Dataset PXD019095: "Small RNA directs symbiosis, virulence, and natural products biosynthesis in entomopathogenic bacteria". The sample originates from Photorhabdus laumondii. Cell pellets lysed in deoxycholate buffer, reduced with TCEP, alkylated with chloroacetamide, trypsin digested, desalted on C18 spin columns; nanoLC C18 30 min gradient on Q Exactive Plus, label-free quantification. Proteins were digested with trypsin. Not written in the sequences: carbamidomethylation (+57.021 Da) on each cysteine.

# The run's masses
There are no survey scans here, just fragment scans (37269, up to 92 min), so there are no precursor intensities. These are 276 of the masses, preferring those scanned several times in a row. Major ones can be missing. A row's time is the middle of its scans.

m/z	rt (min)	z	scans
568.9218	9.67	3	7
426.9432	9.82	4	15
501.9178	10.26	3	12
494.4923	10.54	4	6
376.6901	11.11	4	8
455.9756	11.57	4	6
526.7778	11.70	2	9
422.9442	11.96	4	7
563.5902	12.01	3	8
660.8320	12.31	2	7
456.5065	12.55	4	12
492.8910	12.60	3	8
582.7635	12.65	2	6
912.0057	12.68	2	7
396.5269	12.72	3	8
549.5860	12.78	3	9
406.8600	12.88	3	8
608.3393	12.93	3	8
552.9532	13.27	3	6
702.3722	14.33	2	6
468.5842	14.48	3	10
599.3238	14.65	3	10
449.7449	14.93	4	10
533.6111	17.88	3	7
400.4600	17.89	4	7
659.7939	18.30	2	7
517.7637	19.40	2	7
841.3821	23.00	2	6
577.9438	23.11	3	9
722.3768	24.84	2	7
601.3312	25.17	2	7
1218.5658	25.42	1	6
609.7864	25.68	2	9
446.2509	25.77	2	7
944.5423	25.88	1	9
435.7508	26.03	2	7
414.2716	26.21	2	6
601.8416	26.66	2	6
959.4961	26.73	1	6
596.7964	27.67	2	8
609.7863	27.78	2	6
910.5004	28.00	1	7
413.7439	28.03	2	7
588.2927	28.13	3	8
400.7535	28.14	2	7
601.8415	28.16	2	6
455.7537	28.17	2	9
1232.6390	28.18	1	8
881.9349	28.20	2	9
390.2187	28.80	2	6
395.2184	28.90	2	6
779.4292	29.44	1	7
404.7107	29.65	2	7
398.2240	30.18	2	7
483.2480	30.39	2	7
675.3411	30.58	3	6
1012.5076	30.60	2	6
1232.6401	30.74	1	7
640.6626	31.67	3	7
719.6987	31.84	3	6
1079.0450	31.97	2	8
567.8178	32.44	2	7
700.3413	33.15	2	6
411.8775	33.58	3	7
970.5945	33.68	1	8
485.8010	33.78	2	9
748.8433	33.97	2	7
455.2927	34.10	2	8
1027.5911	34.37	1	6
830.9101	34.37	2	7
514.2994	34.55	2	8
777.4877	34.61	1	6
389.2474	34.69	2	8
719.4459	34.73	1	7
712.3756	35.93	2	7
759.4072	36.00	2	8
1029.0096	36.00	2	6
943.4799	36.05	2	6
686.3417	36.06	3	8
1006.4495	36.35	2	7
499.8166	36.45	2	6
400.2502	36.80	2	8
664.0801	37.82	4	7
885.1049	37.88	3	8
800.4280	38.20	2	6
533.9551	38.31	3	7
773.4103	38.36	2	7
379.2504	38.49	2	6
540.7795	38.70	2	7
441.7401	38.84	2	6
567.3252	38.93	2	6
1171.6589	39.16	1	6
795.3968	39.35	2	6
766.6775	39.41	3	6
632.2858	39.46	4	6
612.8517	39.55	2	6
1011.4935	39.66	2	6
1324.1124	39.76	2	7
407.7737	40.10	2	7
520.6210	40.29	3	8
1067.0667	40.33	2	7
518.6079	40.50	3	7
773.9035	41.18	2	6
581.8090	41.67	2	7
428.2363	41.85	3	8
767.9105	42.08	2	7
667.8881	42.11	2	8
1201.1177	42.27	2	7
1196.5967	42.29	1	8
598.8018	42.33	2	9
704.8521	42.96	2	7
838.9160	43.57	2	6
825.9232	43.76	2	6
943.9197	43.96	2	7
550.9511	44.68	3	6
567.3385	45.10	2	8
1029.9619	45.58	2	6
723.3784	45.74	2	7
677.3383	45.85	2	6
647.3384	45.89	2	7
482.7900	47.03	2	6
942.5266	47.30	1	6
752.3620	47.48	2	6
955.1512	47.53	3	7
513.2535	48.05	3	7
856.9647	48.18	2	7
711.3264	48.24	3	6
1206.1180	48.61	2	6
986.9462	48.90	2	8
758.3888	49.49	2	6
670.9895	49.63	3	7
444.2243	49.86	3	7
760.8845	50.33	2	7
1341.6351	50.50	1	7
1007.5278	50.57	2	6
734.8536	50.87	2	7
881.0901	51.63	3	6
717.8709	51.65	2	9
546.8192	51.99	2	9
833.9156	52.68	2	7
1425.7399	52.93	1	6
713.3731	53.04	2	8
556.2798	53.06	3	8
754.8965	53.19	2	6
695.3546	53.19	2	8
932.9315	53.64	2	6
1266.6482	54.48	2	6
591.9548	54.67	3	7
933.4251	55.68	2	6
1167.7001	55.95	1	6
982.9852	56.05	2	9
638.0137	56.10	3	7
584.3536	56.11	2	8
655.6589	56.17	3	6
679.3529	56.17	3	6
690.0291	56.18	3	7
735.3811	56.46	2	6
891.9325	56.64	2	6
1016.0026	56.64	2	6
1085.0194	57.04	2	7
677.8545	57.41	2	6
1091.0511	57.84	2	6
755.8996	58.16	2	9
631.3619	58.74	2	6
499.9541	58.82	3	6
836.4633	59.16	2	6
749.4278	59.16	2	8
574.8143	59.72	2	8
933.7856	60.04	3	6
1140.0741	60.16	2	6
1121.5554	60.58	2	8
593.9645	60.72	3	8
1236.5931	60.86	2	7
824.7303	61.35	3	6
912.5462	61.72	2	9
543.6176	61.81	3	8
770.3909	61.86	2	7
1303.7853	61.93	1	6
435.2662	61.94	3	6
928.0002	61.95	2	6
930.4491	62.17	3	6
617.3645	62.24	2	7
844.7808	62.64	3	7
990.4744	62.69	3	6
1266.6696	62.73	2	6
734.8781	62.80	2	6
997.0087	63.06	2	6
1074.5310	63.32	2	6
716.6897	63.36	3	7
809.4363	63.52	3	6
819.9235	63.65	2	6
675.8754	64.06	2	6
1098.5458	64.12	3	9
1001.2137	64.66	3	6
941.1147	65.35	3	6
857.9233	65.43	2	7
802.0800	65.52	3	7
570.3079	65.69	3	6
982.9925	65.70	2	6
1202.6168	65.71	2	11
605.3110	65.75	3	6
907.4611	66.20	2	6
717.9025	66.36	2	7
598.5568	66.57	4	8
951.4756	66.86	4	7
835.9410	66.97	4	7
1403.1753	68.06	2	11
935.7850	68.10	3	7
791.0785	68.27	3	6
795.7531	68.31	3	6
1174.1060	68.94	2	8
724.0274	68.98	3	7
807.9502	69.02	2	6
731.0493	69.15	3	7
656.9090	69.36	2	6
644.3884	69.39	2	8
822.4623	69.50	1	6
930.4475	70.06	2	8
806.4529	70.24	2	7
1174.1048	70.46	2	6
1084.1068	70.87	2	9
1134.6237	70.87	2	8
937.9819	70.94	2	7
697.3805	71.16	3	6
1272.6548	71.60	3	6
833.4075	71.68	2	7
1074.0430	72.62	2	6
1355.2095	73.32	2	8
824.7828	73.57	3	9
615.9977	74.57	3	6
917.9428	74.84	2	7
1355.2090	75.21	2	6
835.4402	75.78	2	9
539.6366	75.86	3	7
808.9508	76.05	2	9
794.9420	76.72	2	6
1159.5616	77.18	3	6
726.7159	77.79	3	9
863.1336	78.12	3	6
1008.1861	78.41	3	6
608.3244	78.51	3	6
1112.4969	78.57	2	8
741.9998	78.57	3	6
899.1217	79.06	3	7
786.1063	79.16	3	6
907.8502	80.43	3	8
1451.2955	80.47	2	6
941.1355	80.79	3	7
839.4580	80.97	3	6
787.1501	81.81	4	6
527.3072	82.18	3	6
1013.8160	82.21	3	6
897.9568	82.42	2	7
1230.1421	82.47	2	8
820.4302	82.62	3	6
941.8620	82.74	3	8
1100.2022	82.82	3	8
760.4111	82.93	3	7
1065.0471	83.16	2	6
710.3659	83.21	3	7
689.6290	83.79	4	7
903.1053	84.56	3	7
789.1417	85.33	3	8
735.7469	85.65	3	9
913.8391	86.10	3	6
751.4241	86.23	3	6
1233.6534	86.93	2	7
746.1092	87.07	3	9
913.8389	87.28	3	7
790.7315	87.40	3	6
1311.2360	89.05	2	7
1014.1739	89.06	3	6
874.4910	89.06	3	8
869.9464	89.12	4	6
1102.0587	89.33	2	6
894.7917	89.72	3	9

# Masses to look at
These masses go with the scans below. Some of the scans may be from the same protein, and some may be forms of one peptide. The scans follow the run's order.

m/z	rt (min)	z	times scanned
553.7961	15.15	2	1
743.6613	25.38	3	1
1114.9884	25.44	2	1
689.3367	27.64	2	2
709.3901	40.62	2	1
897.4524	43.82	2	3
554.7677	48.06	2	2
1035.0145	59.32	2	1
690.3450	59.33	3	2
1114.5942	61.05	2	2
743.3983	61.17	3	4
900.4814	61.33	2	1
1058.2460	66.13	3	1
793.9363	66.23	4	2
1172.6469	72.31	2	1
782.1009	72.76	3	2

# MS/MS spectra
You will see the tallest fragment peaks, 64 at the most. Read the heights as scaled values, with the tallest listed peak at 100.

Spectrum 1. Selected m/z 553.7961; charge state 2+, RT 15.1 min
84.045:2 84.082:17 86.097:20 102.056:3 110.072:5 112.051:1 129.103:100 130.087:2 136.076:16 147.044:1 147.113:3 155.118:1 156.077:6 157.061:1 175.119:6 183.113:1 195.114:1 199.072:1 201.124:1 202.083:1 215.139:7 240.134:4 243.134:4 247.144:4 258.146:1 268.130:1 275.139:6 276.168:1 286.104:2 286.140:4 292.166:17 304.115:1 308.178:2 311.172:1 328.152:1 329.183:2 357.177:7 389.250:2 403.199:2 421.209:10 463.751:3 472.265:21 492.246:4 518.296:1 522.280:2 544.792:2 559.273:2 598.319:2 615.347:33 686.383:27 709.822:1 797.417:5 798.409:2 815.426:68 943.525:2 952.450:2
Peak annotations:
175.119: y1
276.168: y2
389.250: y3
518.296: y4
615.347: y5
308.178: y5^2+
686.383: y6
815.426: y7
943.525: y8
472.265: y8^2+
292.166: b2
421.209: b3
492.246: b4
598.319: y5-NH3
797.417: y7-H2O
463.751: y8-NH3^2+
275.139: b2-NH3
403.199: b3-H2O
544.792: p-H2O^2+
215.139: internal-IT
240.134: internal-KE-H2O
243.134: internal-EI
258.146: internal-KE
311.172: internal-KEA-H2O
329.183: internal-KEA
84.045: E-H2O immonium
84.082: K-NH3 immonium
86.097: L/I immonium
102.056: E immonium
136.076: Y immonium
798.409: y7-H2O isotope
Candidate peptides:
* YKEAPEITR	almost certain
From: Protein HflK (hflK, A0A6L9JV87)

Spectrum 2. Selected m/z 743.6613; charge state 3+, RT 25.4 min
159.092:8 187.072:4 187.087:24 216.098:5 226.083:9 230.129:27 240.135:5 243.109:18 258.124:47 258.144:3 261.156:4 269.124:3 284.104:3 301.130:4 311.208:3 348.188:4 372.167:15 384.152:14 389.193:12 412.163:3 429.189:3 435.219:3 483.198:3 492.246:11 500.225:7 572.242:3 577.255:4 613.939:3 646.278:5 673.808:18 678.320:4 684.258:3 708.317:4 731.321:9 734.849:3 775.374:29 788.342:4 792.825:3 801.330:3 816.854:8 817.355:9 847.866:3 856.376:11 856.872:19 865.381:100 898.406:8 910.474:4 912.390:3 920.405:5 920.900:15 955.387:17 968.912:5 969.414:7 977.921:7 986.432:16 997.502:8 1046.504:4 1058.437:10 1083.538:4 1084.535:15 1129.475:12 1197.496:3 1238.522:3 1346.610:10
Peak annotations:
261.156: y2
348.188: y3
435.219: y4
492.246: y5
678.320: y6
775.374: y7
1046.504: y9
1346.610: y12
673.808: y12^2+
731.321: y13^2+
788.342: y14^2+
816.854: y15^2+
865.381: y16^2+
986.432: y18^2+
258.124: b2
372.167: b3
500.225: b4
856.376: y16-H2O^2+
856.872: y16-NH3^2+
920.405: y17-H2O^2+
920.900: y17-NH3^2+
977.921: y18-NH3^2+
483.198: b4-NH3
230.129: a2
243.109: internal-NQ
269.124: internal-PGN
301.130: internal-WN
384.152: internal-PGNN(+0.98)
429.189: internal-WNQ
159.092: W immonium
817.355: y15^2+ isotope
Candidate peptides:
* AWNQPGNN(+0.98)GQDRDPWGSSNK	highly likely
From: Protein HflK (hflK, A0A6L9JV87)

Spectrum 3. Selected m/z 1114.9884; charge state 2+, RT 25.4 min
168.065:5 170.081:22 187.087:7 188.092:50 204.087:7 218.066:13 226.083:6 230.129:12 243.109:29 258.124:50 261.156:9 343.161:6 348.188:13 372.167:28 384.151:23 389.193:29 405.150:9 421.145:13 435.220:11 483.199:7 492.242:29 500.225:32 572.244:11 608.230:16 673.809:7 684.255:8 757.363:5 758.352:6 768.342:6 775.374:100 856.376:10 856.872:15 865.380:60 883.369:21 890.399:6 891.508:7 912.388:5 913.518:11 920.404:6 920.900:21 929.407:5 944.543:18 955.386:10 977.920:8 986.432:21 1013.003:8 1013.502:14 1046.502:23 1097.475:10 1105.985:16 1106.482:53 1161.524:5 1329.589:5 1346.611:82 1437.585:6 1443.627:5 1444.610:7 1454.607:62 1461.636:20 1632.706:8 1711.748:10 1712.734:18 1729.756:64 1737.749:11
Same neutral mass as scan 2, at another charge and at about the same time. Shared peaks include scan 2's y4, y5, y7, y9, y12, y12^2+, y16^2+ and y18^2+.
Peak annotations:
261.156: y2
348.188: y3
435.220: y4
492.242: y5
775.374: y7
890.399: y8
1046.502: y9
1161.524: y10
1346.611: y12
673.809: y12^2+
1461.636: y13
1632.706: y15
1729.756: y16
865.380: y16^2+
929.407: y17^2+
986.432: y18^2+
258.124: b2
372.167: b3
500.225: b4
768.342: b7
883.369: b8
1454.607: b13
1737.749: b15
757.363: y7-H2O
758.352: y7-NH3
1329.589: y12-NH3
1443.627: y13-H2O
1444.610: y13-NH3
1711.748: y16-H2O
1712.734: y16-NH3
856.376: y16-H2O^2+
856.872: y16-NH3^2+
920.404: y17-H2O^2+
920.900: y17-NH3^2+
977.920: y18-NH3^2+
483.199: b4-NH3
1437.585: b13-NH3
230.129: a2
1105.985: p-H2O^2+
1106.482: p-NH3^2+
243.109: internal-NQ
384.151: internal-PGNN(+0.98)
Candidate peptides:
* AWNQPGNN(+0.98)GQDRDPWGSSNK	almost certain
From: Protein HflK (hflK, A0A6L9JV87)

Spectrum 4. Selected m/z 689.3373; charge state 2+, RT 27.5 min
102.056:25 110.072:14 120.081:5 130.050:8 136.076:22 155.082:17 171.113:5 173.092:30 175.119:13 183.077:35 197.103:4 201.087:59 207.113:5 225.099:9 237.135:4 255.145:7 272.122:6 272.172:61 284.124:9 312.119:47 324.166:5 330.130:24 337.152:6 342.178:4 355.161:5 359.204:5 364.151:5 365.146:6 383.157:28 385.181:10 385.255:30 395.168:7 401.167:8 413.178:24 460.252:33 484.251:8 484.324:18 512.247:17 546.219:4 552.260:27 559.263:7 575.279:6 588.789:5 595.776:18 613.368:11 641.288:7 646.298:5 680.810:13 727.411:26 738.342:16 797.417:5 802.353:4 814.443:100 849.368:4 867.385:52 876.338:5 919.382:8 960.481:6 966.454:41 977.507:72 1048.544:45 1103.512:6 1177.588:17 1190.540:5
Peak annotations:
175.119: y1
272.172: y2
385.255: y3
484.324: y4
613.368: y5
727.411: y6
814.443: y7
977.507: y8
1048.544: y9
1177.588: y10
201.087: b2
330.130: b3
401.167: b4
255.145: y2-NH3
797.417: y7-NH3
960.481: y8-NH3
183.077: b2-H2O
312.119: b3-H2O
383.157: b4-H2O
546.219: b5-H2O
876.338: b8-H2O
102.056: a1
173.092: a2
272.122: internal-AEA
364.151: internal-EAY
365.146: internal-YSN
136.076: Y immonium
Candidate peptides:
* EAEAYSNEVLPR	almost certain
From: Protein HflK (hflK, A0A6L9JV87)

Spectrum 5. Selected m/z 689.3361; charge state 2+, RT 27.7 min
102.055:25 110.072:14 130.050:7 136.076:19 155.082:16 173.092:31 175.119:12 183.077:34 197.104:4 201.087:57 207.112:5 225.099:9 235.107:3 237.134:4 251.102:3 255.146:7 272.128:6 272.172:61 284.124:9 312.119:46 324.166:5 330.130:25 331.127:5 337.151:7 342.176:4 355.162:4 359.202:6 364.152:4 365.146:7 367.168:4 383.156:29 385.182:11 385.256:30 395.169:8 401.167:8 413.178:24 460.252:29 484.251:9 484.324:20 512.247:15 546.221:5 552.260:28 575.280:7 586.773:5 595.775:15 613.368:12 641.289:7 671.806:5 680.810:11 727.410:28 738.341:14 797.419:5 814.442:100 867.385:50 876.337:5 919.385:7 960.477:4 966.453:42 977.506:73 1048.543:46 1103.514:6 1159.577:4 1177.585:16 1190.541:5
The same precursor as scan 4 and at about the same time. The peaks in common include scan 4's y3, y4, y5, y6, y7, y8, y9 and y10.
Peak annotations:
175.119: y1
272.172: y2
385.256: y3
484.324: y4
613.368: y5
727.410: y6
814.442: y7
977.506: y8
1048.543: y9
1177.585: y10
201.087: b2
330.130: b3
401.167: b4
255.146: y2-NH3
797.419: y7-NH3
960.477: y8-NH3
1159.577: y10-H2O
183.077: b2-H2O
312.119: b3-H2O
383.156: b4-H2O
546.221: b5-H2O
876.337: b8-H2O
102.055: a1
173.092: a2
207.112: internal-AY-CO
235.107: internal-AY
251.102: internal-YS
272.128: internal-AEA
331.127: internal-SNE
364.152: internal-EAY
365.146: internal-YSN
136.076: Y immonium
Candidate peptides:
* EAEAYSNEVLPR	almost certain
From: Protein HflK (hflK, A0A6L9JV87)

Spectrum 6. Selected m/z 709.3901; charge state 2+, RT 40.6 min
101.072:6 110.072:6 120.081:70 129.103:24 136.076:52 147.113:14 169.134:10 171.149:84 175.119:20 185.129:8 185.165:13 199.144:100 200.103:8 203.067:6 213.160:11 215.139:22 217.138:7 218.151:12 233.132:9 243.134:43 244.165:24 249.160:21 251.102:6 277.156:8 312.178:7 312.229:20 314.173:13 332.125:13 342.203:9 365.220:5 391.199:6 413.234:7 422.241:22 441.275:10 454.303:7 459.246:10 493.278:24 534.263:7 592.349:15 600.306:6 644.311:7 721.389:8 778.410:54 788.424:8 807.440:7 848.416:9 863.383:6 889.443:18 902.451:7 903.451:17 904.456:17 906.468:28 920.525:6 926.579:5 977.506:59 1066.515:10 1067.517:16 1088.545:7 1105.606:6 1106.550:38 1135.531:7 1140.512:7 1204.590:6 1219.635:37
Peak annotations:
147.113: y1
218.151: y2
365.220: y3
422.241: y4
493.278: y5
592.349: y6
721.389: y7
778.410: y8
906.468: y9
977.506: y10
1106.550: y11
1219.635: y12
199.144: b2
312.229: b3
441.275: b4
129.103: y1-H2O
889.443: y9-NH3
1088.545: y11-H2O
171.149: a2
185.165: internal-VL-CO
200.103: internal-AQ
213.160: internal-VL
215.139: internal-LE-CO
243.134: internal-LE
314.173: internal-LEA
342.203: internal-VLE
413.234: internal-VLEA
101.072: Q immonium
120.081: F immonium
Candidate peptides:
* VVLEAQGEVAGFAK	almost certain
From: Protein HflK (hflK, A0A6L9JV87)

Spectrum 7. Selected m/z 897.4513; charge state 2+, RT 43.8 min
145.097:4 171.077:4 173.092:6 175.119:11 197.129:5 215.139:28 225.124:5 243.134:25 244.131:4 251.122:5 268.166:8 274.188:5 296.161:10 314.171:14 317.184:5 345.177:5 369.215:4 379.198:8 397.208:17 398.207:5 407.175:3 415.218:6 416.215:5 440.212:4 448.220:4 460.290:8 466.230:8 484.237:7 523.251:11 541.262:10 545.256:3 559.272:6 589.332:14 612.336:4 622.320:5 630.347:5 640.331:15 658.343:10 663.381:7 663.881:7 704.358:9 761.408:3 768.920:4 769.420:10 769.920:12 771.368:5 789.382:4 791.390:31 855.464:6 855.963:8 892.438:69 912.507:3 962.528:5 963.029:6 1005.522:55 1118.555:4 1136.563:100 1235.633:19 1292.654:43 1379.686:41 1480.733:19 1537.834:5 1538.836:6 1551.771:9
Peak annotations:
175.119: y1
274.188: y2
460.290: y4
589.332: y5
704.358: y6
791.390: y7
892.438: y8
1005.522: y9
1136.563: y10
1235.633: y11
1292.654: y12
1379.686: y13
1480.733: y14
1551.771: y15
243.134: b2
314.171: b3
415.218: b4
559.272: b6
658.343: b7
789.382: b8
1118.555: y10-H2O
225.124: b2-H2O
296.161: b3-H2O
397.208: b4-H2O
484.237: b5-H2O
541.262: b6-H2O
640.331: b7-H2O
771.368: b8-H2O
215.139: a2
630.347: a7
145.097: internal-AT-CO
173.092: internal-AT
244.131: internal-SGV
345.177: internal-TSGV
398.207: b4-H2O isotope
Candidate peptides:
* ELATSGVMLTSDESVVR	almost certain
From: Protein HflK (hflK, A0A6L9JV87)

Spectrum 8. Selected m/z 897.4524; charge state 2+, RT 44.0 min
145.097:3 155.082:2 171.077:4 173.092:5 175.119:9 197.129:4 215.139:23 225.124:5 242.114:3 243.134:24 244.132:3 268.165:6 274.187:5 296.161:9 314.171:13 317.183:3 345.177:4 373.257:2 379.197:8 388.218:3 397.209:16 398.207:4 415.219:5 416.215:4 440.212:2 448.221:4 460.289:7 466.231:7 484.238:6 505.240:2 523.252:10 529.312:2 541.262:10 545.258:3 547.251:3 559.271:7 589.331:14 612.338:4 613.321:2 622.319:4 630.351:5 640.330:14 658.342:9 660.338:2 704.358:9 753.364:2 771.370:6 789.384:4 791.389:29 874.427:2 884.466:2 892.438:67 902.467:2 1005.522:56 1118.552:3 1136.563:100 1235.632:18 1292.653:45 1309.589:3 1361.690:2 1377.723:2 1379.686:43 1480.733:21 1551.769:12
Same precursor as scan 7 and at about the same time. Shared peaks include scan 7's y8, y9, y10, y11, y12, y13, y14 and y15.
Peak annotations:
175.119: y1
274.187: y2
373.257: y3
460.289: y4
589.331: y5
704.358: y6
791.389: y7
892.438: y8
1005.522: y9
1136.563: y10
1235.632: y11
1292.653: y12
1379.686: y13
1480.733: y14
1551.769: y15
243.134: b2
314.171: b3
415.219: b4
559.271: b6
658.342: b7
789.384: b8
902.467: b9
874.427: y8-H2O
1118.552: y10-H2O
225.124: b2-H2O
296.161: b3-H2O
397.209: b4-H2O
484.238: b5-H2O
541.262: b6-H2O
640.330: b7-H2O
771.370: b8-H2O
215.139: a2
630.351: a7
145.097: internal-AT-CO
155.082: internal-AT-H2O
173.092: internal-AT
244.132: internal-SGV
345.177: internal-TSGV
398.207: b4-H2O isotope
Candidate peptides:
* ELATSGVMLTSDESVVR	almost certain
From: Protein HflK (hflK, A0A6L9JV87)

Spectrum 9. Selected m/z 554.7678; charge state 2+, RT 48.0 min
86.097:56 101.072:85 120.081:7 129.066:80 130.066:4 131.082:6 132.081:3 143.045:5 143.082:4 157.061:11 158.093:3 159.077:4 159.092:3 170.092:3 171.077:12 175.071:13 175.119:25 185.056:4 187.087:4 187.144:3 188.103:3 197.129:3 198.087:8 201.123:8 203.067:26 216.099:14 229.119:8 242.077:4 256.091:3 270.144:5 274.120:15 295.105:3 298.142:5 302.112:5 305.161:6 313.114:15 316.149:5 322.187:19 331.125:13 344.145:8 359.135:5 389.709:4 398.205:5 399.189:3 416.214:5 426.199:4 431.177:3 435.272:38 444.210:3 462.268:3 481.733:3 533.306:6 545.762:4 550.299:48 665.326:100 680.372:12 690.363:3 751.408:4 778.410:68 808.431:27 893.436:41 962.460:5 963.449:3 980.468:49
Peak annotations:
175.119: y1
322.187: y2
435.272: y3
550.299: y4
665.326: y5
778.410: y6
389.709: y6^2+
893.436: y7
980.468: y8
129.066: b2
216.099: b3
331.125: b4
444.210: b5
158.093: y1-NH3
305.161: y2-NH3
962.460: y8-H2O
963.449: y8-NH3
481.733: y8-H2O^2+
198.087: b3-H2O
313.114: b4-H2O
426.199: b5-H2O
101.072: a2
188.103: a3
416.214: a5
545.762: p-H2O^2+
131.082: internal-AS-CO
159.077: internal-AS
175.071: internal-SD-CO
185.056: internal-SD-H2O
201.123: internal-DL-CO
203.067: internal-SD
229.119: internal-DL
298.142: internal-SDL-H2O
316.149: internal-SDL
344.145: internal-DLD
431.177: internal-SDLD
86.097: L/I immonium
120.081: F immonium
Candidate peptides:
* GASDLDDLFR	almost certain
From: Protein HflK (hflK, A0A6L9JV87)
Probable co-eluting peptide: DWGAFASISR [z=2] - b2 302.112, b3 359.135, y4 462.268, y5 533.306, y6 680.372, y7 751.408, y8 808.431

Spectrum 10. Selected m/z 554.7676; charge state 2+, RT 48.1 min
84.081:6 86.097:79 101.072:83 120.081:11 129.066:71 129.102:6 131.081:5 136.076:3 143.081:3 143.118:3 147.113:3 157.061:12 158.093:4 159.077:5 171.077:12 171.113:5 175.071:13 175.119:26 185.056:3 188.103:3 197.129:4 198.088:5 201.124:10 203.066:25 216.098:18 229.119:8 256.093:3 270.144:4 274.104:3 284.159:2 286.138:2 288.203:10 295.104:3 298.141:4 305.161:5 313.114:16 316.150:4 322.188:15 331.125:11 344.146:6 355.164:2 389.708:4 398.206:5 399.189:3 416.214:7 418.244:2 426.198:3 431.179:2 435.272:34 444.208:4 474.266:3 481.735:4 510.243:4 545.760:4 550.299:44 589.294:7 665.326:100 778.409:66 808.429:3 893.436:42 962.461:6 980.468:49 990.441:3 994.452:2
The same precursor as scan 9 and at about the same time. Recurring here: that scan's y2, y3, y4, y5, y6, y6^2+, y7 and y8.
Peak annotations:
175.119: y1
322.188: y2
435.272: y3
550.299: y4
665.326: y5
778.409: y6
389.708: y6^2+
893.436: y7
980.468: y8
129.066: b2
216.098: b3
331.125: b4
444.208: b5
158.093: y1-NH3
305.161: y2-NH3
418.244: y3-NH3
962.461: y8-H2O
481.735: y8-H2O^2+
198.088: b3-H2O
313.114: b4-H2O
426.198: b5-H2O
101.072: a2
188.103: a3
416.214: a5
545.760: p-H2O^2+
131.081: internal-AS-CO
159.077: internal-AS
175.071: internal-SD-CO
185.056: internal-SD-H2O
201.124: internal-DL-CO
203.066: internal-SD
229.119: internal-DL
256.093: internal-ASD-H2O
274.104: internal-ASD
298.141: internal-SDL-H2O
316.150: internal-SDL
344.146: internal-DLD
431.179: internal-SDLD
86.097: L/I immonium
120.081: F immonium
Candidate peptides:
* GASDLDDLFR	almost certain
From: Protein HflK (hflK, A0A6L9JV87)

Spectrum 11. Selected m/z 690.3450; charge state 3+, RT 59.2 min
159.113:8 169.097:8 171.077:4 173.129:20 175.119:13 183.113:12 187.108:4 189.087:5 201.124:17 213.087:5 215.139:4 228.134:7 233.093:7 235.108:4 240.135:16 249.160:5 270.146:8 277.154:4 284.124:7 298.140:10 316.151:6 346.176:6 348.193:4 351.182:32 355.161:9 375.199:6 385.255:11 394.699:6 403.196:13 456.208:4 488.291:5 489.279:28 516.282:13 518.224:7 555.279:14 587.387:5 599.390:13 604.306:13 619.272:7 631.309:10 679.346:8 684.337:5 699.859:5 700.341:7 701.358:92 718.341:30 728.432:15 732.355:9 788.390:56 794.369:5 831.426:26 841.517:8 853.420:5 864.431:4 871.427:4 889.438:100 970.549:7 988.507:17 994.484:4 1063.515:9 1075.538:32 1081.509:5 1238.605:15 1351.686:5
Peak annotations:
175.119: y1
489.279: y4
604.306: y5
701.358: y6
351.182: y6^2+
788.390: y7
394.699: y7^2+
889.438: y8
988.507: y9
1075.538: y10
1238.605: y11
1351.686: y12
201.124: b2
316.151: b3
555.279: b6
718.341: b7
831.426: b8
994.484: b9
871.427: y8-H2O
183.113: b2-H2O
298.140: b3-H2O
1063.515: b10-H2O
173.129: a2
684.337: p-H2O^3+
159.113: internal-SV-CO
169.097: internal-PA
171.077: internal-TS-H2O
187.108: internal-SV
189.087: internal-TS
213.087: internal-DP
235.108: internal-AY
240.135: internal-PAA
249.160: internal-YL-CO
277.154: internal-YL
284.124: internal-DPA
348.193: internal-AYL
355.161: internal-DPAA
403.196: internal-PAAY
516.282: internal-PAAYL
679.346: internal-PAAYLY
Candidate peptides:
* VTDPAAYLYSVTSPDNSLR	almost certain
From: Protein HflK (hflK, A0A6L9JV87)

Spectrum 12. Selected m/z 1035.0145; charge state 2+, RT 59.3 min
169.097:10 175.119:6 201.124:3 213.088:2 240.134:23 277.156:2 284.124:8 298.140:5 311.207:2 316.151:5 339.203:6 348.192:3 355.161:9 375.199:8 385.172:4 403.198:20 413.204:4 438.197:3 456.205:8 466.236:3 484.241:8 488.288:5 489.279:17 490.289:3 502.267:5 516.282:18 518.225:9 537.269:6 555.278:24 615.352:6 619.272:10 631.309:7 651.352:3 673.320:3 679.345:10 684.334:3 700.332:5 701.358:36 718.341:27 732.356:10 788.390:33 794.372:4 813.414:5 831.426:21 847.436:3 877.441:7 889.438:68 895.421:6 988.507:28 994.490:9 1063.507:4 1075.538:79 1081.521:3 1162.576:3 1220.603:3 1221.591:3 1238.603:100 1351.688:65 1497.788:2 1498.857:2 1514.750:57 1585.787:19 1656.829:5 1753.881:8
The same neutral mass as scan 11, in a different charge state and at about the same time. The peaks in common include scan 11's y4, y6, y7, y8, y9, y10, y11 and y12.
Peak annotations:
175.119: y1
489.279: y4
701.358: y6
788.390: y7
889.438: y8
988.507: y9
1075.538: y10
1238.603: y11
1351.688: y12
1514.750: y13
1585.787: y14
1656.829: y15
1753.881: y16
877.441: y16^2+
201.124: b2
316.151: b3
413.204: b4
484.241: b5
555.278: b6
718.341: b7
831.426: b8
994.490: b9
1081.521: b10
684.334: y6-NH3
1220.603: y11-H2O
298.140: b3-H2O
537.269: b6-H2O
700.332: b7-H2O
813.414: b8-H2O
1063.507: b10-H2O
1162.576: b11-H2O
169.097: internal-PA
213.088: internal-DP
240.134: internal-PAA
277.156: internal-YL
284.124: internal-DPA
348.192: internal-AYL
355.161: internal-DPAA
385.172: internal-TDPA
403.198: internal-PAAY
516.282: internal-PAAYL
679.345: internal-PAAYLY
490.289: y4 isotope
1221.591: y11-H2O isotope
Candidate peptides:
* VTDPAAYLYSVTSPDNSLR	almost certain
From: Protein HflK (hflK, A0A6L9JV87)

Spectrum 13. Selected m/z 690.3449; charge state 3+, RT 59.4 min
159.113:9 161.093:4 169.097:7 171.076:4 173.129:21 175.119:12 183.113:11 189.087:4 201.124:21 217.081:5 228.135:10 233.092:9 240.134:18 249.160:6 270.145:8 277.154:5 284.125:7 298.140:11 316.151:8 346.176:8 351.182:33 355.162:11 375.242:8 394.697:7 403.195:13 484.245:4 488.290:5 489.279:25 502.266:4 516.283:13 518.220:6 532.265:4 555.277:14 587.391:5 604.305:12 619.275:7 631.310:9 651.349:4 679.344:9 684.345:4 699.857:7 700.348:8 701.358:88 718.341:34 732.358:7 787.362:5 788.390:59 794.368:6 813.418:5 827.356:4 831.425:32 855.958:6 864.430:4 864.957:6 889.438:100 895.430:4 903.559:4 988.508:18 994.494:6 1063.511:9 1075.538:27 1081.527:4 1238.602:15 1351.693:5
Same precursor as scan 11 and at about the same time. Recurring here: that scan's y6^2+, y7, y7^2+, y8, y9, y10, y11 and y12.
Peak annotations:
175.119: y1
489.279: y4
604.305: y5
701.358: y6
351.182: y6^2+
788.390: y7
394.697: y7^2+
889.438: y8
988.508: y9
1075.538: y10
1238.602: y11
1351.693: y12
201.124: b2
316.151: b3
484.245: b5
555.277: b6
718.341: b7
831.425: b8
994.494: b9
1081.527: b10
183.113: b2-H2O
298.140: b3-H2O
813.418: b8-H2O
1063.511: b10-H2O
173.129: a2
684.345: p-H2O^3+
161.093: internal-TS-CO
169.097: internal-PA
171.076: internal-TS-H2O
189.087: internal-TS
217.081: internal-TD
240.134: internal-PAA
249.160: internal-YL-CO
277.154: internal-YL
284.125: internal-DPA
355.162: internal-DPAA
403.195: internal-PAAY
516.283: internal-PAAYL
679.344: internal-PAAYLY
Candidate peptides:
* VTDPAAYLYSVTSPDNSLR	almost certain
From: Protein HflK (hflK, A0A6L9JV87)

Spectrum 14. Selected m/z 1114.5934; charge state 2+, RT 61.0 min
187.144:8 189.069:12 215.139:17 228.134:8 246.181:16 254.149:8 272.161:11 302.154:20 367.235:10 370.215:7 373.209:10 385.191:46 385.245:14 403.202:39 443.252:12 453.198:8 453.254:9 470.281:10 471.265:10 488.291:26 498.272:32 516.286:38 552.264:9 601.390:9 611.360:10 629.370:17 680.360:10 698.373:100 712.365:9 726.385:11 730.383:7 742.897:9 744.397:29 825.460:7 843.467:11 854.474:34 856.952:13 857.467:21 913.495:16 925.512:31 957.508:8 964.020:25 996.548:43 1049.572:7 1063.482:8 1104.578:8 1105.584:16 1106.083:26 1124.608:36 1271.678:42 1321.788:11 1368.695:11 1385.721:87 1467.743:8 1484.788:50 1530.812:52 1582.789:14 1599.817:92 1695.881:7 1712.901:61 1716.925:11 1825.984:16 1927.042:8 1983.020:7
Peak annotations:
246.181: y2
698.373: y6
854.474: y7
925.512: y8
996.548: y9
1124.608: y10
1271.678: y11
1385.721: y12
1484.788: y13
742.897: y13^2+
1599.817: y14
1712.901: y15
856.952: y15^2+
1825.984: y16
913.495: y16^2+
1927.042: y17
964.020: y17^2+
189.069: b2
302.154: b3
403.202: b4
516.286: b5
629.370: b6
744.397: b7
843.467: b8
957.508: b9
1104.578: b10
1530.812: b14
1983.020: b18
680.360: y6-H2O
1368.695: y12-NH3
1582.789: y14-NH3
1695.881: y15-NH3
385.191: b4-H2O
498.272: b5-H2O
611.360: b6-H2O
726.385: b7-H2O
825.460: b8-H2O
488.291: a5
1105.584: p-H2O^2+
1106.083: p-NH3^2+
187.144: internal-IT-CO
215.139: internal-IT
254.149: internal-GIT-H2O
272.161: internal-GIT
385.245: internal-GITL
443.252: internal-TLLD
453.198: internal-PPEE
552.264: internal-PPEEV
857.467: y15^2+ isotope
Candidate peptides:
* MGITLLDVNFQAARPPEEVK	almost certain
From: Protein HflK (hflK, A0A6L9JV87)

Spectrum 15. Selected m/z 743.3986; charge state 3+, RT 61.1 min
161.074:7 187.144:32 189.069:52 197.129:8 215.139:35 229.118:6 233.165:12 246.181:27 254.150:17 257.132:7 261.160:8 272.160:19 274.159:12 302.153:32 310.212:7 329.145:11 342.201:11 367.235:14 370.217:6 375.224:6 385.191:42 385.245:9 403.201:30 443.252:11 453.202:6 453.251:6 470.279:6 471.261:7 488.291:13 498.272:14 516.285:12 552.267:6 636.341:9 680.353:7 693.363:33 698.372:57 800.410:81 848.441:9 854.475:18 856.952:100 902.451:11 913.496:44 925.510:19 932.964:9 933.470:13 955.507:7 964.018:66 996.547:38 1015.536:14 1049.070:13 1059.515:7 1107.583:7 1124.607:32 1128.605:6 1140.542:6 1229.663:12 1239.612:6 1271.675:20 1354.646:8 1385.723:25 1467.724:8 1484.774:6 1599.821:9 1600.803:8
The same neutral mass as scan 14, in a different charge state and at about the same time. Shared peaks include scan 14's y10, y11, y12, y13, y14, y15^2+, y16^2+ and y17^2+.
Peak annotations:
246.181: y2
375.224: y3
698.372: y6
854.475: y7
925.510: y8
996.547: y9
1124.607: y10
1271.675: y11
636.341: y11^2+
1385.723: y12
693.363: y12^2+
1484.774: y13
1599.821: y14
800.410: y14^2+
856.952: y15^2+
913.496: y16^2+
964.018: y17^2+
1049.070: y19^2+
189.069: b2
302.153: b3
403.201: b4
516.285: b5
1107.583: y10-NH3
848.441: y15-NH3^2+
955.507: y17-NH3^2+
385.191: b4-H2O
498.272: b5-H2O
161.074: a2
274.159: a3
488.291: a5
187.144: internal-IT-CO
197.129: internal-IT-H2O
215.139: internal-IT
229.118: internal-LD
254.150: internal-GIT-H2O
272.160: internal-GIT
329.145: internal-DVN
342.201: internal-LLD
385.245: internal-GITL
443.252: internal-TLLD
453.202: internal-PPEE
552.267: internal-PPEEV
1600.803: y14 isotope
Candidate peptides:
* MGITLLDVNFQAARPPEEVK	almost certain
From: Protein HflK (hflK, A0A6L9JV87)

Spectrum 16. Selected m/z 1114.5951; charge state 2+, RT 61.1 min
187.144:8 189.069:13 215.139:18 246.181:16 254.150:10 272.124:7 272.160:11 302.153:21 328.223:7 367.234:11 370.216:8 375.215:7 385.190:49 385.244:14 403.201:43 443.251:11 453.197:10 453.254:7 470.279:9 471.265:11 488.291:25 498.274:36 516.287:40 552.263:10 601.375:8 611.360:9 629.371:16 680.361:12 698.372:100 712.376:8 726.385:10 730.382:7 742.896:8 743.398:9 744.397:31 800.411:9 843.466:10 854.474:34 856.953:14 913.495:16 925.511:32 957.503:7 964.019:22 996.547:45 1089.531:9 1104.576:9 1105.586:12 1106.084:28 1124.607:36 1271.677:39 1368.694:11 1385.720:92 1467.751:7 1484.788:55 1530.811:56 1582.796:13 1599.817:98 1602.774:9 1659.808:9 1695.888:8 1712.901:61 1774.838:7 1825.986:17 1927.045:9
Same neutral mass as scan 15, in a different charge state and at about the same time. Recurring here: scan 15's y11, y12, y13, y14, y14^2+, y15^2+, y16^2+ and y17^2+.
Peak annotations:
246.181: y2
698.372: y6
854.474: y7
925.511: y8
996.547: y9
1124.607: y10
1271.677: y11
1385.720: y12
1484.788: y13
742.896: y13^2+
1599.817: y14
800.411: y14^2+
1712.901: y15
856.953: y15^2+
1825.986: y16
913.495: y16^2+
1927.045: y17
964.019: y17^2+
189.069: b2
302.153: b3
403.201: b4
516.287: b5
629.371: b6
744.397: b7
843.466: b8
957.503: b9
1104.576: b10
1530.811: b14
680.361: y6-H2O
1368.694: y12-NH3
1467.751: y13-NH3
1582.796: y14-NH3
385.190: b4-H2O
498.274: b5-H2O
611.360: b6-H2O
726.385: b7-H2O
488.291: a5
601.375: a6
1105.586: p-H2O^2+
1106.084: p-NH3^2+
187.144: internal-IT-CO
215.139: internal-IT
254.150: internal-GIT-H2O
272.160: internal-GIT
328.223: internal-ITL
385.244: internal-GITL
443.251: internal-TLLD
453.197: internal-PPEE
552.263: internal-PPEEV
743.398: y13^2+ isotope
Candidate peptides:
* MGITLLDVNFQAARPPEEVK	almost certain
From: Protein HflK (hflK, A0A6L9JV87)

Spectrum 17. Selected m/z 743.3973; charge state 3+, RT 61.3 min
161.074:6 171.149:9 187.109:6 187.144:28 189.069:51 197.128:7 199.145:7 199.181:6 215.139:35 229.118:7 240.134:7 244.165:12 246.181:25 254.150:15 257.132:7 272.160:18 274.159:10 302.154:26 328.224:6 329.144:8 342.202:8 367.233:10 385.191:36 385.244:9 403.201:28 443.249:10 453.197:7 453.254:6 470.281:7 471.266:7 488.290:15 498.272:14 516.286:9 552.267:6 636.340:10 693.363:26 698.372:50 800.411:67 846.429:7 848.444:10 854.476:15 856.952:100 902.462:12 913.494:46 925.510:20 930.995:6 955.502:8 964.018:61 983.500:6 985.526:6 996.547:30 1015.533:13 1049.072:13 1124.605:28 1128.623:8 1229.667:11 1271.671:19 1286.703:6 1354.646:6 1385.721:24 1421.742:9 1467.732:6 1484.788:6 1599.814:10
The same neutral mass as scan 14, at another charge and at about the same time. The peaks in common include that scan's y10, y11, y12, y13, y14, y15^2+, y16^2+ and y17^2+.
Peak annotations:
246.181: y2
698.372: y6
854.476: y7
925.510: y8
996.547: y9
1124.605: y10
1271.671: y11
636.340: y11^2+
1385.721: y12
693.363: y12^2+
1484.788: y13
1599.814: y14
800.411: y14^2+
856.952: y15^2+
913.494: y16^2+
964.018: y17^2+
1049.072: y19^2+
189.069: b2
302.154: b3
403.201: b4
516.286: b5
848.444: y15-NH3^2+
955.502: y17-NH3^2+
385.191: b4-H2O
498.272: b5-H2O
983.500: b18-NH3^2+
161.074: a2
274.159: a3
488.290: a5
187.144: internal-IT-CO
197.128: internal-IT-H2O
215.139: internal-IT
229.118: internal-LD
254.150: internal-GIT-H2O
272.160: internal-GIT
328.224: internal-ITL
329.144: internal-DVN
342.202: internal-LLD
385.244: internal-GITL
443.249: internal-TLLD
453.197: internal-PPEE
552.267: internal-PPEEV
Candidate peptides:
* MGITLLDVNFQAARPPEEVK	almost certain
From: Protein HflK (hflK, A0A6L9JV87)

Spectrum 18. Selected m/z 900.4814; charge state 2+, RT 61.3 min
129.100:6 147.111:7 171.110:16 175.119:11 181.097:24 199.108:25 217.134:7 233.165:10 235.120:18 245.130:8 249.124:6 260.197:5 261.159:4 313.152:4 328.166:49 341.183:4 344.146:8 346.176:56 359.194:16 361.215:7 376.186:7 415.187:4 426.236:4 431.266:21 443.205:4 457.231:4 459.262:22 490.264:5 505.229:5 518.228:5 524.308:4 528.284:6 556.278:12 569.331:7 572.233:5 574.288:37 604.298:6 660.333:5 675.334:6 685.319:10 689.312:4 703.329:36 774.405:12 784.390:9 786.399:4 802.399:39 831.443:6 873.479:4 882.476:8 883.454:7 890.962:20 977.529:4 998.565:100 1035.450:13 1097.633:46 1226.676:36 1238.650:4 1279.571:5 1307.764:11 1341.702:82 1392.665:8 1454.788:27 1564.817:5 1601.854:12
Peak annotations:
175.119: y1
490.264: y4
998.565: y9
1097.633: y10
1226.676: y11
1341.702: y12
1454.788: y13
1601.854: y14
199.108: b2
346.176: b3
459.262: b4
574.288: b5
703.329: b6
802.399: b7
882.476: y8-NH3
181.097: b2-H2O
328.166: b3-H2O
556.278: b5-H2O
685.319: b6-H2O
784.390: b7-H2O
883.454: b8-H2O
171.110: a2
431.266: a4
675.334: a6
774.405: a7
233.165: internal-FI-CO
249.124: internal-TF
261.159: internal-FI
344.146: internal-DEV
376.186: internal-FID
457.231: internal-IDEV
505.229: internal-FIDE
Candidate peptides:
* PTFIDEVVPVNVESVR	almost certain
From: Protein HflK (hflK, A0A6L9JV87)

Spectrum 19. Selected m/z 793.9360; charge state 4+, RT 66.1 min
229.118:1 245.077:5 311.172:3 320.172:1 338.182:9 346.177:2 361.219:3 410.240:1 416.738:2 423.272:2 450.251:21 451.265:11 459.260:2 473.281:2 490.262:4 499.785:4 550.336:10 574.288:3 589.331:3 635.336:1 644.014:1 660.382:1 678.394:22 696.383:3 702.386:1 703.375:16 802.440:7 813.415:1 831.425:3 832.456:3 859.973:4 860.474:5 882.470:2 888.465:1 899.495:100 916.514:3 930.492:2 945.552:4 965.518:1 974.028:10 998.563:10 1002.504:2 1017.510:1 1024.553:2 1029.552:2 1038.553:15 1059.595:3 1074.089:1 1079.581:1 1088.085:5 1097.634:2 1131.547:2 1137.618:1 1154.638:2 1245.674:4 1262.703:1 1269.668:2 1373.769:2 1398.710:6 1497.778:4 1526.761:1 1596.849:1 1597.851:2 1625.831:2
Against scan 18, this peptide measures about 1372.77 Da heavier. Recurring here: that scan's y4, y9 and y10.
Peak annotations:
361.219: y3
490.262: y4
589.331: y5
703.375: y6
802.440: y7
899.495: y8
450.251: y8^2+
998.563: y9
499.785: y9^2+
1097.634: y10
338.182: b3
451.265: b4
550.336: b5
678.394: b6
416.738: b8^2+
945.552: b9
473.281: b9^2+
1059.595: b10
1245.674: b11
1373.769: b12
859.973: b15^2+
916.514: b16^2+
974.028: b17^2+
1038.553: b18^2+
1088.085: b19^2+
1137.618: b20^2+
882.470: y8-NH3
320.172: b3-H2O
660.382: b6-H2O
965.518: b17-NH3^2+
1029.552: b18-H2O^2+
423.272: a4
229.118: internal-ID
245.077: internal-DE
311.172: internal-PVN
346.177: internal-PTF
410.240: internal-VPVN
459.260: internal-PTFI
574.288: internal-PTFID
696.383: internal-PGLNWK
860.474: b15^2+ isotope
Candidate peptides:
* LSHIVQPGLNWKPTFIDEVVPVNVESVR	almost certain
From: Protein HflK (hflK, A0A6L9JV87)

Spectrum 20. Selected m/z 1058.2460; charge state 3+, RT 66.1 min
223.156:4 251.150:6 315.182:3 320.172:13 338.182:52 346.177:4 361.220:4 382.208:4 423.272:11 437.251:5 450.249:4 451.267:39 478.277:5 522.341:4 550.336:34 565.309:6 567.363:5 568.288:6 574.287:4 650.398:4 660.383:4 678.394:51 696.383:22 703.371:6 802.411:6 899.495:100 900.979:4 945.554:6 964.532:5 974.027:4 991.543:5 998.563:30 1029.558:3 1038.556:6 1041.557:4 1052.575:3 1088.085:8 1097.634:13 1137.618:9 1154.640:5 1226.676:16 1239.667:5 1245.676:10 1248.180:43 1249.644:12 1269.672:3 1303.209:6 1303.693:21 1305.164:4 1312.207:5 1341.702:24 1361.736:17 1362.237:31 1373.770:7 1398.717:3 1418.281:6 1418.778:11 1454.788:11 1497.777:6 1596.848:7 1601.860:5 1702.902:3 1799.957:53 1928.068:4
The same neutral mass as scan 19, at another charge and at about the same time. Shared peaks include that scan's b19^2+, b20^2+, y3, y6, y8, y8^2+, y9 and y10.
Peak annotations:
361.220: y3
703.371: y6
899.495: y8
450.249: y8^2+
998.563: y9
1097.634: y10
1226.676: y11
1341.702: y12
1454.788: y13
1601.860: y14
1702.902: y15
1799.957: y16
1928.068: y17
964.532: y17^2+
1248.180: y22^2+
1312.207: y23^2+
1361.736: y24^2+
1418.281: y25^2+
991.543: y26^3+
338.182: b3
451.267: b4
550.336: b5
678.394: b6
945.554: b9
1245.676: b11
1373.770: b12
974.027: b17^2+
1038.556: b18^2+
1088.085: b19^2+
1137.618: b20^2+
1239.667: y22-NH3^2+
1303.693: y23-NH3^2+
320.172: b3-H2O
660.383: b6-H2O
423.272: a4
522.341: a5
650.398: a6
1052.575: p-NH3^3+
223.156: internal-HI-CO
251.150: internal-HI
315.182: internal-WK
346.177: internal-PTF
382.208: internal-VQPG
437.251: internal-SHIV
478.277: internal-HIVQ
568.288: internal-PGLNW
574.287: internal-PTFID
696.383: internal-PGLNWK
1362.237: y24^2+ isotope
1418.778: y25^2+ isotope
Candidate peptides:
* LSHIVQPGLNWKPTFIDEVVPVNVESVR	almost certain
From: Protein HflK (hflK, A0A6L9JV87)

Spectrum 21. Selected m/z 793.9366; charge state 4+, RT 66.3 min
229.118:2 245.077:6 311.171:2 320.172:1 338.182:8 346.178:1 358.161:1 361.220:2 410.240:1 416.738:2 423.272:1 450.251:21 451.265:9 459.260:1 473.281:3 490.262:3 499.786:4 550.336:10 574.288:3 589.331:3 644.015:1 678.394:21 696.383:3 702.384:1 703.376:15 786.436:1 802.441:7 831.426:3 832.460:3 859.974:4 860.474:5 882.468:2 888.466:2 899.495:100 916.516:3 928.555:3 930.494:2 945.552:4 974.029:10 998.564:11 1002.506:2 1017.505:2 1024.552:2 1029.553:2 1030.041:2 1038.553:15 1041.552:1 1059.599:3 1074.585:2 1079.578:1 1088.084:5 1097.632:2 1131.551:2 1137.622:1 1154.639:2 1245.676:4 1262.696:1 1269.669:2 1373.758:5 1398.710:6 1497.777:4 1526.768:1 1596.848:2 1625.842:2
Same neutral mass as scan 20, in a different charge state and at about the same time. The peaks in common include that scan's b19^2+, b20^2+, y3, y6, y8, y8^2+, y9 and y10.
Peak annotations:
361.220: y3
490.262: y4
589.331: y5
703.376: y6
802.441: y7
899.495: y8
450.251: y8^2+
998.564: y9
499.786: y9^2+
1097.632: y10
338.182: b3
451.265: b4
550.336: b5
678.394: b6
416.738: b8^2+
945.552: b9
473.281: b9^2+
1059.599: b10
1245.676: b11
1373.758: b12
786.436: b14^2+
859.974: b15^2+
916.516: b16^2+
974.029: b17^2+
1038.553: b18^2+
1088.084: b19^2+
1137.622: b20^2+
882.468: y8-NH3
320.172: b3-H2O
1029.553: b18-H2O^2+
1030.041: b18-NH3^2+
423.272: a4
229.118: internal-ID
245.077: internal-DE
311.171: internal-PVN
346.178: internal-PTF
358.161: internal-IDE
410.240: internal-VPVN
459.260: internal-PTFI
574.288: internal-PTFID
696.383: internal-PGLNWK
860.474: b15^2+ isotope
Candidate peptides:
* LSHIVQPGLNWKPTFIDEVVPVNVESVR	almost certain
From: Protein HflK (hflK, A0A6L9JV87)

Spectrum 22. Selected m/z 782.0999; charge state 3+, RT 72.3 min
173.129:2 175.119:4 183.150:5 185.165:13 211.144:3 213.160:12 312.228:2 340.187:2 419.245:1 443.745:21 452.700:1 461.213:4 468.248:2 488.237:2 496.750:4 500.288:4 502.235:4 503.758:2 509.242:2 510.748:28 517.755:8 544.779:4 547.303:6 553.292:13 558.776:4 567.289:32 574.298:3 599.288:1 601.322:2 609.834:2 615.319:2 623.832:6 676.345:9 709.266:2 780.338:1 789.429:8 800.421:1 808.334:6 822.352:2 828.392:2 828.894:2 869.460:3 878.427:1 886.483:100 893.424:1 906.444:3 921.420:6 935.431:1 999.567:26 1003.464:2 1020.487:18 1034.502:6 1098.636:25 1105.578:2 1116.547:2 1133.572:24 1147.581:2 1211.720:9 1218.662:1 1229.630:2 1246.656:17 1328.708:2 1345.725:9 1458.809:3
Peak annotations:
175.119: y1
419.245: y3
547.303: y4
676.345: y5
789.429: y6
886.483: y7
443.745: y7^2+
999.567: y8
500.288: y8^2+
1098.636: y9
1211.720: y10
213.160: b2
312.228: b3
906.444: b8
1020.487: b9
510.748: b9^2+
1133.572: b10
567.289: b10^2+
1246.656: b11
623.832: b11^2+
1345.725: b12
1458.809: b13
869.460: y7-NH3
1003.464: b9-NH3
502.235: b9-NH3^2+
1116.547: b10-NH3
558.776: b10-NH3^2+
1229.630: b11-NH3
615.319: b11-NH3^2+
1328.708: b12-NH3
185.165: a2
1105.578: a10
1218.662: a11
183.150: internal-LP-CO
211.144: internal-LP
340.187: internal-PLE
468.248: internal-PLEQ
599.288: internal-PLEQM
Candidate peptides:
* VIVNDHNNNLLVLPLEQMLR	almost certain
From: Protein HflK (hflK, A0A6L9JV87)

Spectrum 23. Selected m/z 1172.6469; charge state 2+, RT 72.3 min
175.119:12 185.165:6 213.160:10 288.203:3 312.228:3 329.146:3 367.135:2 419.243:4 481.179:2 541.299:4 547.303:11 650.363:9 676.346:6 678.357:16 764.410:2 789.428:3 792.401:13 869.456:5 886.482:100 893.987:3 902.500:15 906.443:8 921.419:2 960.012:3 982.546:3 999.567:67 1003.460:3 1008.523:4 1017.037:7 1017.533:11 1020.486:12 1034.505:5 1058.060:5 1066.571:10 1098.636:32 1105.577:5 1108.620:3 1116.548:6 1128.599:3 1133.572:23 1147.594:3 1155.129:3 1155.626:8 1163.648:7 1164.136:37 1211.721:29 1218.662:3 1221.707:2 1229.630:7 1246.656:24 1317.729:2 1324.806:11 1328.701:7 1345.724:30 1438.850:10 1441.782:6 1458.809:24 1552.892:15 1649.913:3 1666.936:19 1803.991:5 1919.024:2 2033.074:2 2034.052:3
Same neutral mass as scan 22, at another charge and at about the same time. Shared peaks include that scan's y3, y4, y5, y6, y7, y8, y9 and y10.
Peak annotations:
175.119: y1
288.203: y2
419.243: y3
547.303: y4
676.346: y5
789.428: y6
886.482: y7
999.567: y8
1098.636: y9
1211.721: y10
1324.806: y11
1438.850: y12
1552.892: y13
1666.936: y14
1803.991: y15
902.500: y15^2+
1919.024: y16
960.012: y16^2+
2033.074: y17
1017.037: y17^2+
1066.571: y18^2+
213.160: b2
312.228: b3
541.299: b5
678.357: b6
792.401: b7
906.443: b8
1020.486: b9
1133.572: b10
1246.656: b11
1345.724: b12
1458.809: b13
869.456: y7-NH3
982.546: y8-NH3
1649.913: y14-NH3
893.987: y15-NH3^2+
1008.523: y17-NH3^2+
1058.060: y18-NH3^2+
1003.460: b9-NH3
1116.548: b10-NH3
1229.630: b11-NH3
1328.701: b12-NH3
1441.782: b13-NH3
185.165: a2
650.363: a6
764.410: a7
1105.577: a10
1218.662: a11
1317.729: a12
1163.648: p-H2O^2+
1164.136: p-NH3^2+
329.146: internal-VND
367.135: internal-NDH
481.179: internal-NDHN
1017.533: y17^2+ isotope
2034.052: y17 isotope
Candidate peptides:
* VIVNDHNNNLLVLPLEQMLR	almost certain
From: Protein HflK (hflK, A0A6L9JV87)

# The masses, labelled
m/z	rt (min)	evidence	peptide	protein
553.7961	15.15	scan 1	YKEAPEITR	hflK
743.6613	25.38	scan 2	AWNQPGNN(+0.98)GQDRDPWGSSNK	hflK
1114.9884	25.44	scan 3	AWNQPGNN(+0.98)GQDRDPWGSSNK	hflK
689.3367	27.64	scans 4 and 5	EAEAYSNEVLPR	hflK
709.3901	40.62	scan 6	VVLEAQGEVAGFAK	hflK
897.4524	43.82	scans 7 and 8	ELATSGVMLTSDESVVR	hflK
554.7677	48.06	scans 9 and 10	GASDLDDLFR	hflK
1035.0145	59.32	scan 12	VTDPAAYLYSVTSPDNSLR	hflK
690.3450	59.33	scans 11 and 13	VTDPAAYLYSVTSPDNSLR	hflK
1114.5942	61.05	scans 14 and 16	MGITLLDVNFQAARPPEEVK	hflK
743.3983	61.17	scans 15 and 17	MGITLLDVNFQAARPPEEVK	hflK
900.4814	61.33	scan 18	PTFIDEVVPVNVESVR	hflK
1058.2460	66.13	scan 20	LSHIVQPGLNWKPTFIDEVVPVNVESVR	hflK
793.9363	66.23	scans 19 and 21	LSHIVQPGLNWKPTFIDEVVPVNVESVR	hflK
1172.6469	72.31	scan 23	VIVNDHNNNLLVLPLEQMLR	hflK
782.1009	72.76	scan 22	VIVNDHNNNLLVLPLEQMLR	hflK

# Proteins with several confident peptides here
- Scans 1, 2, 3, 4, 5, 6, 7, 8, 9, 10, 11, 12, 13, 14, 15, 16, 17, 18, 19, 20, 21, 22 and 23: 11 peptides of Protein HflK (hflK, A0A6L9JV87). These scans cover residues 2-21, 35-44, 106-150, 159-177, 221-240, 259-270, 289-302, 307-315 and 333-352 of its 406 residues.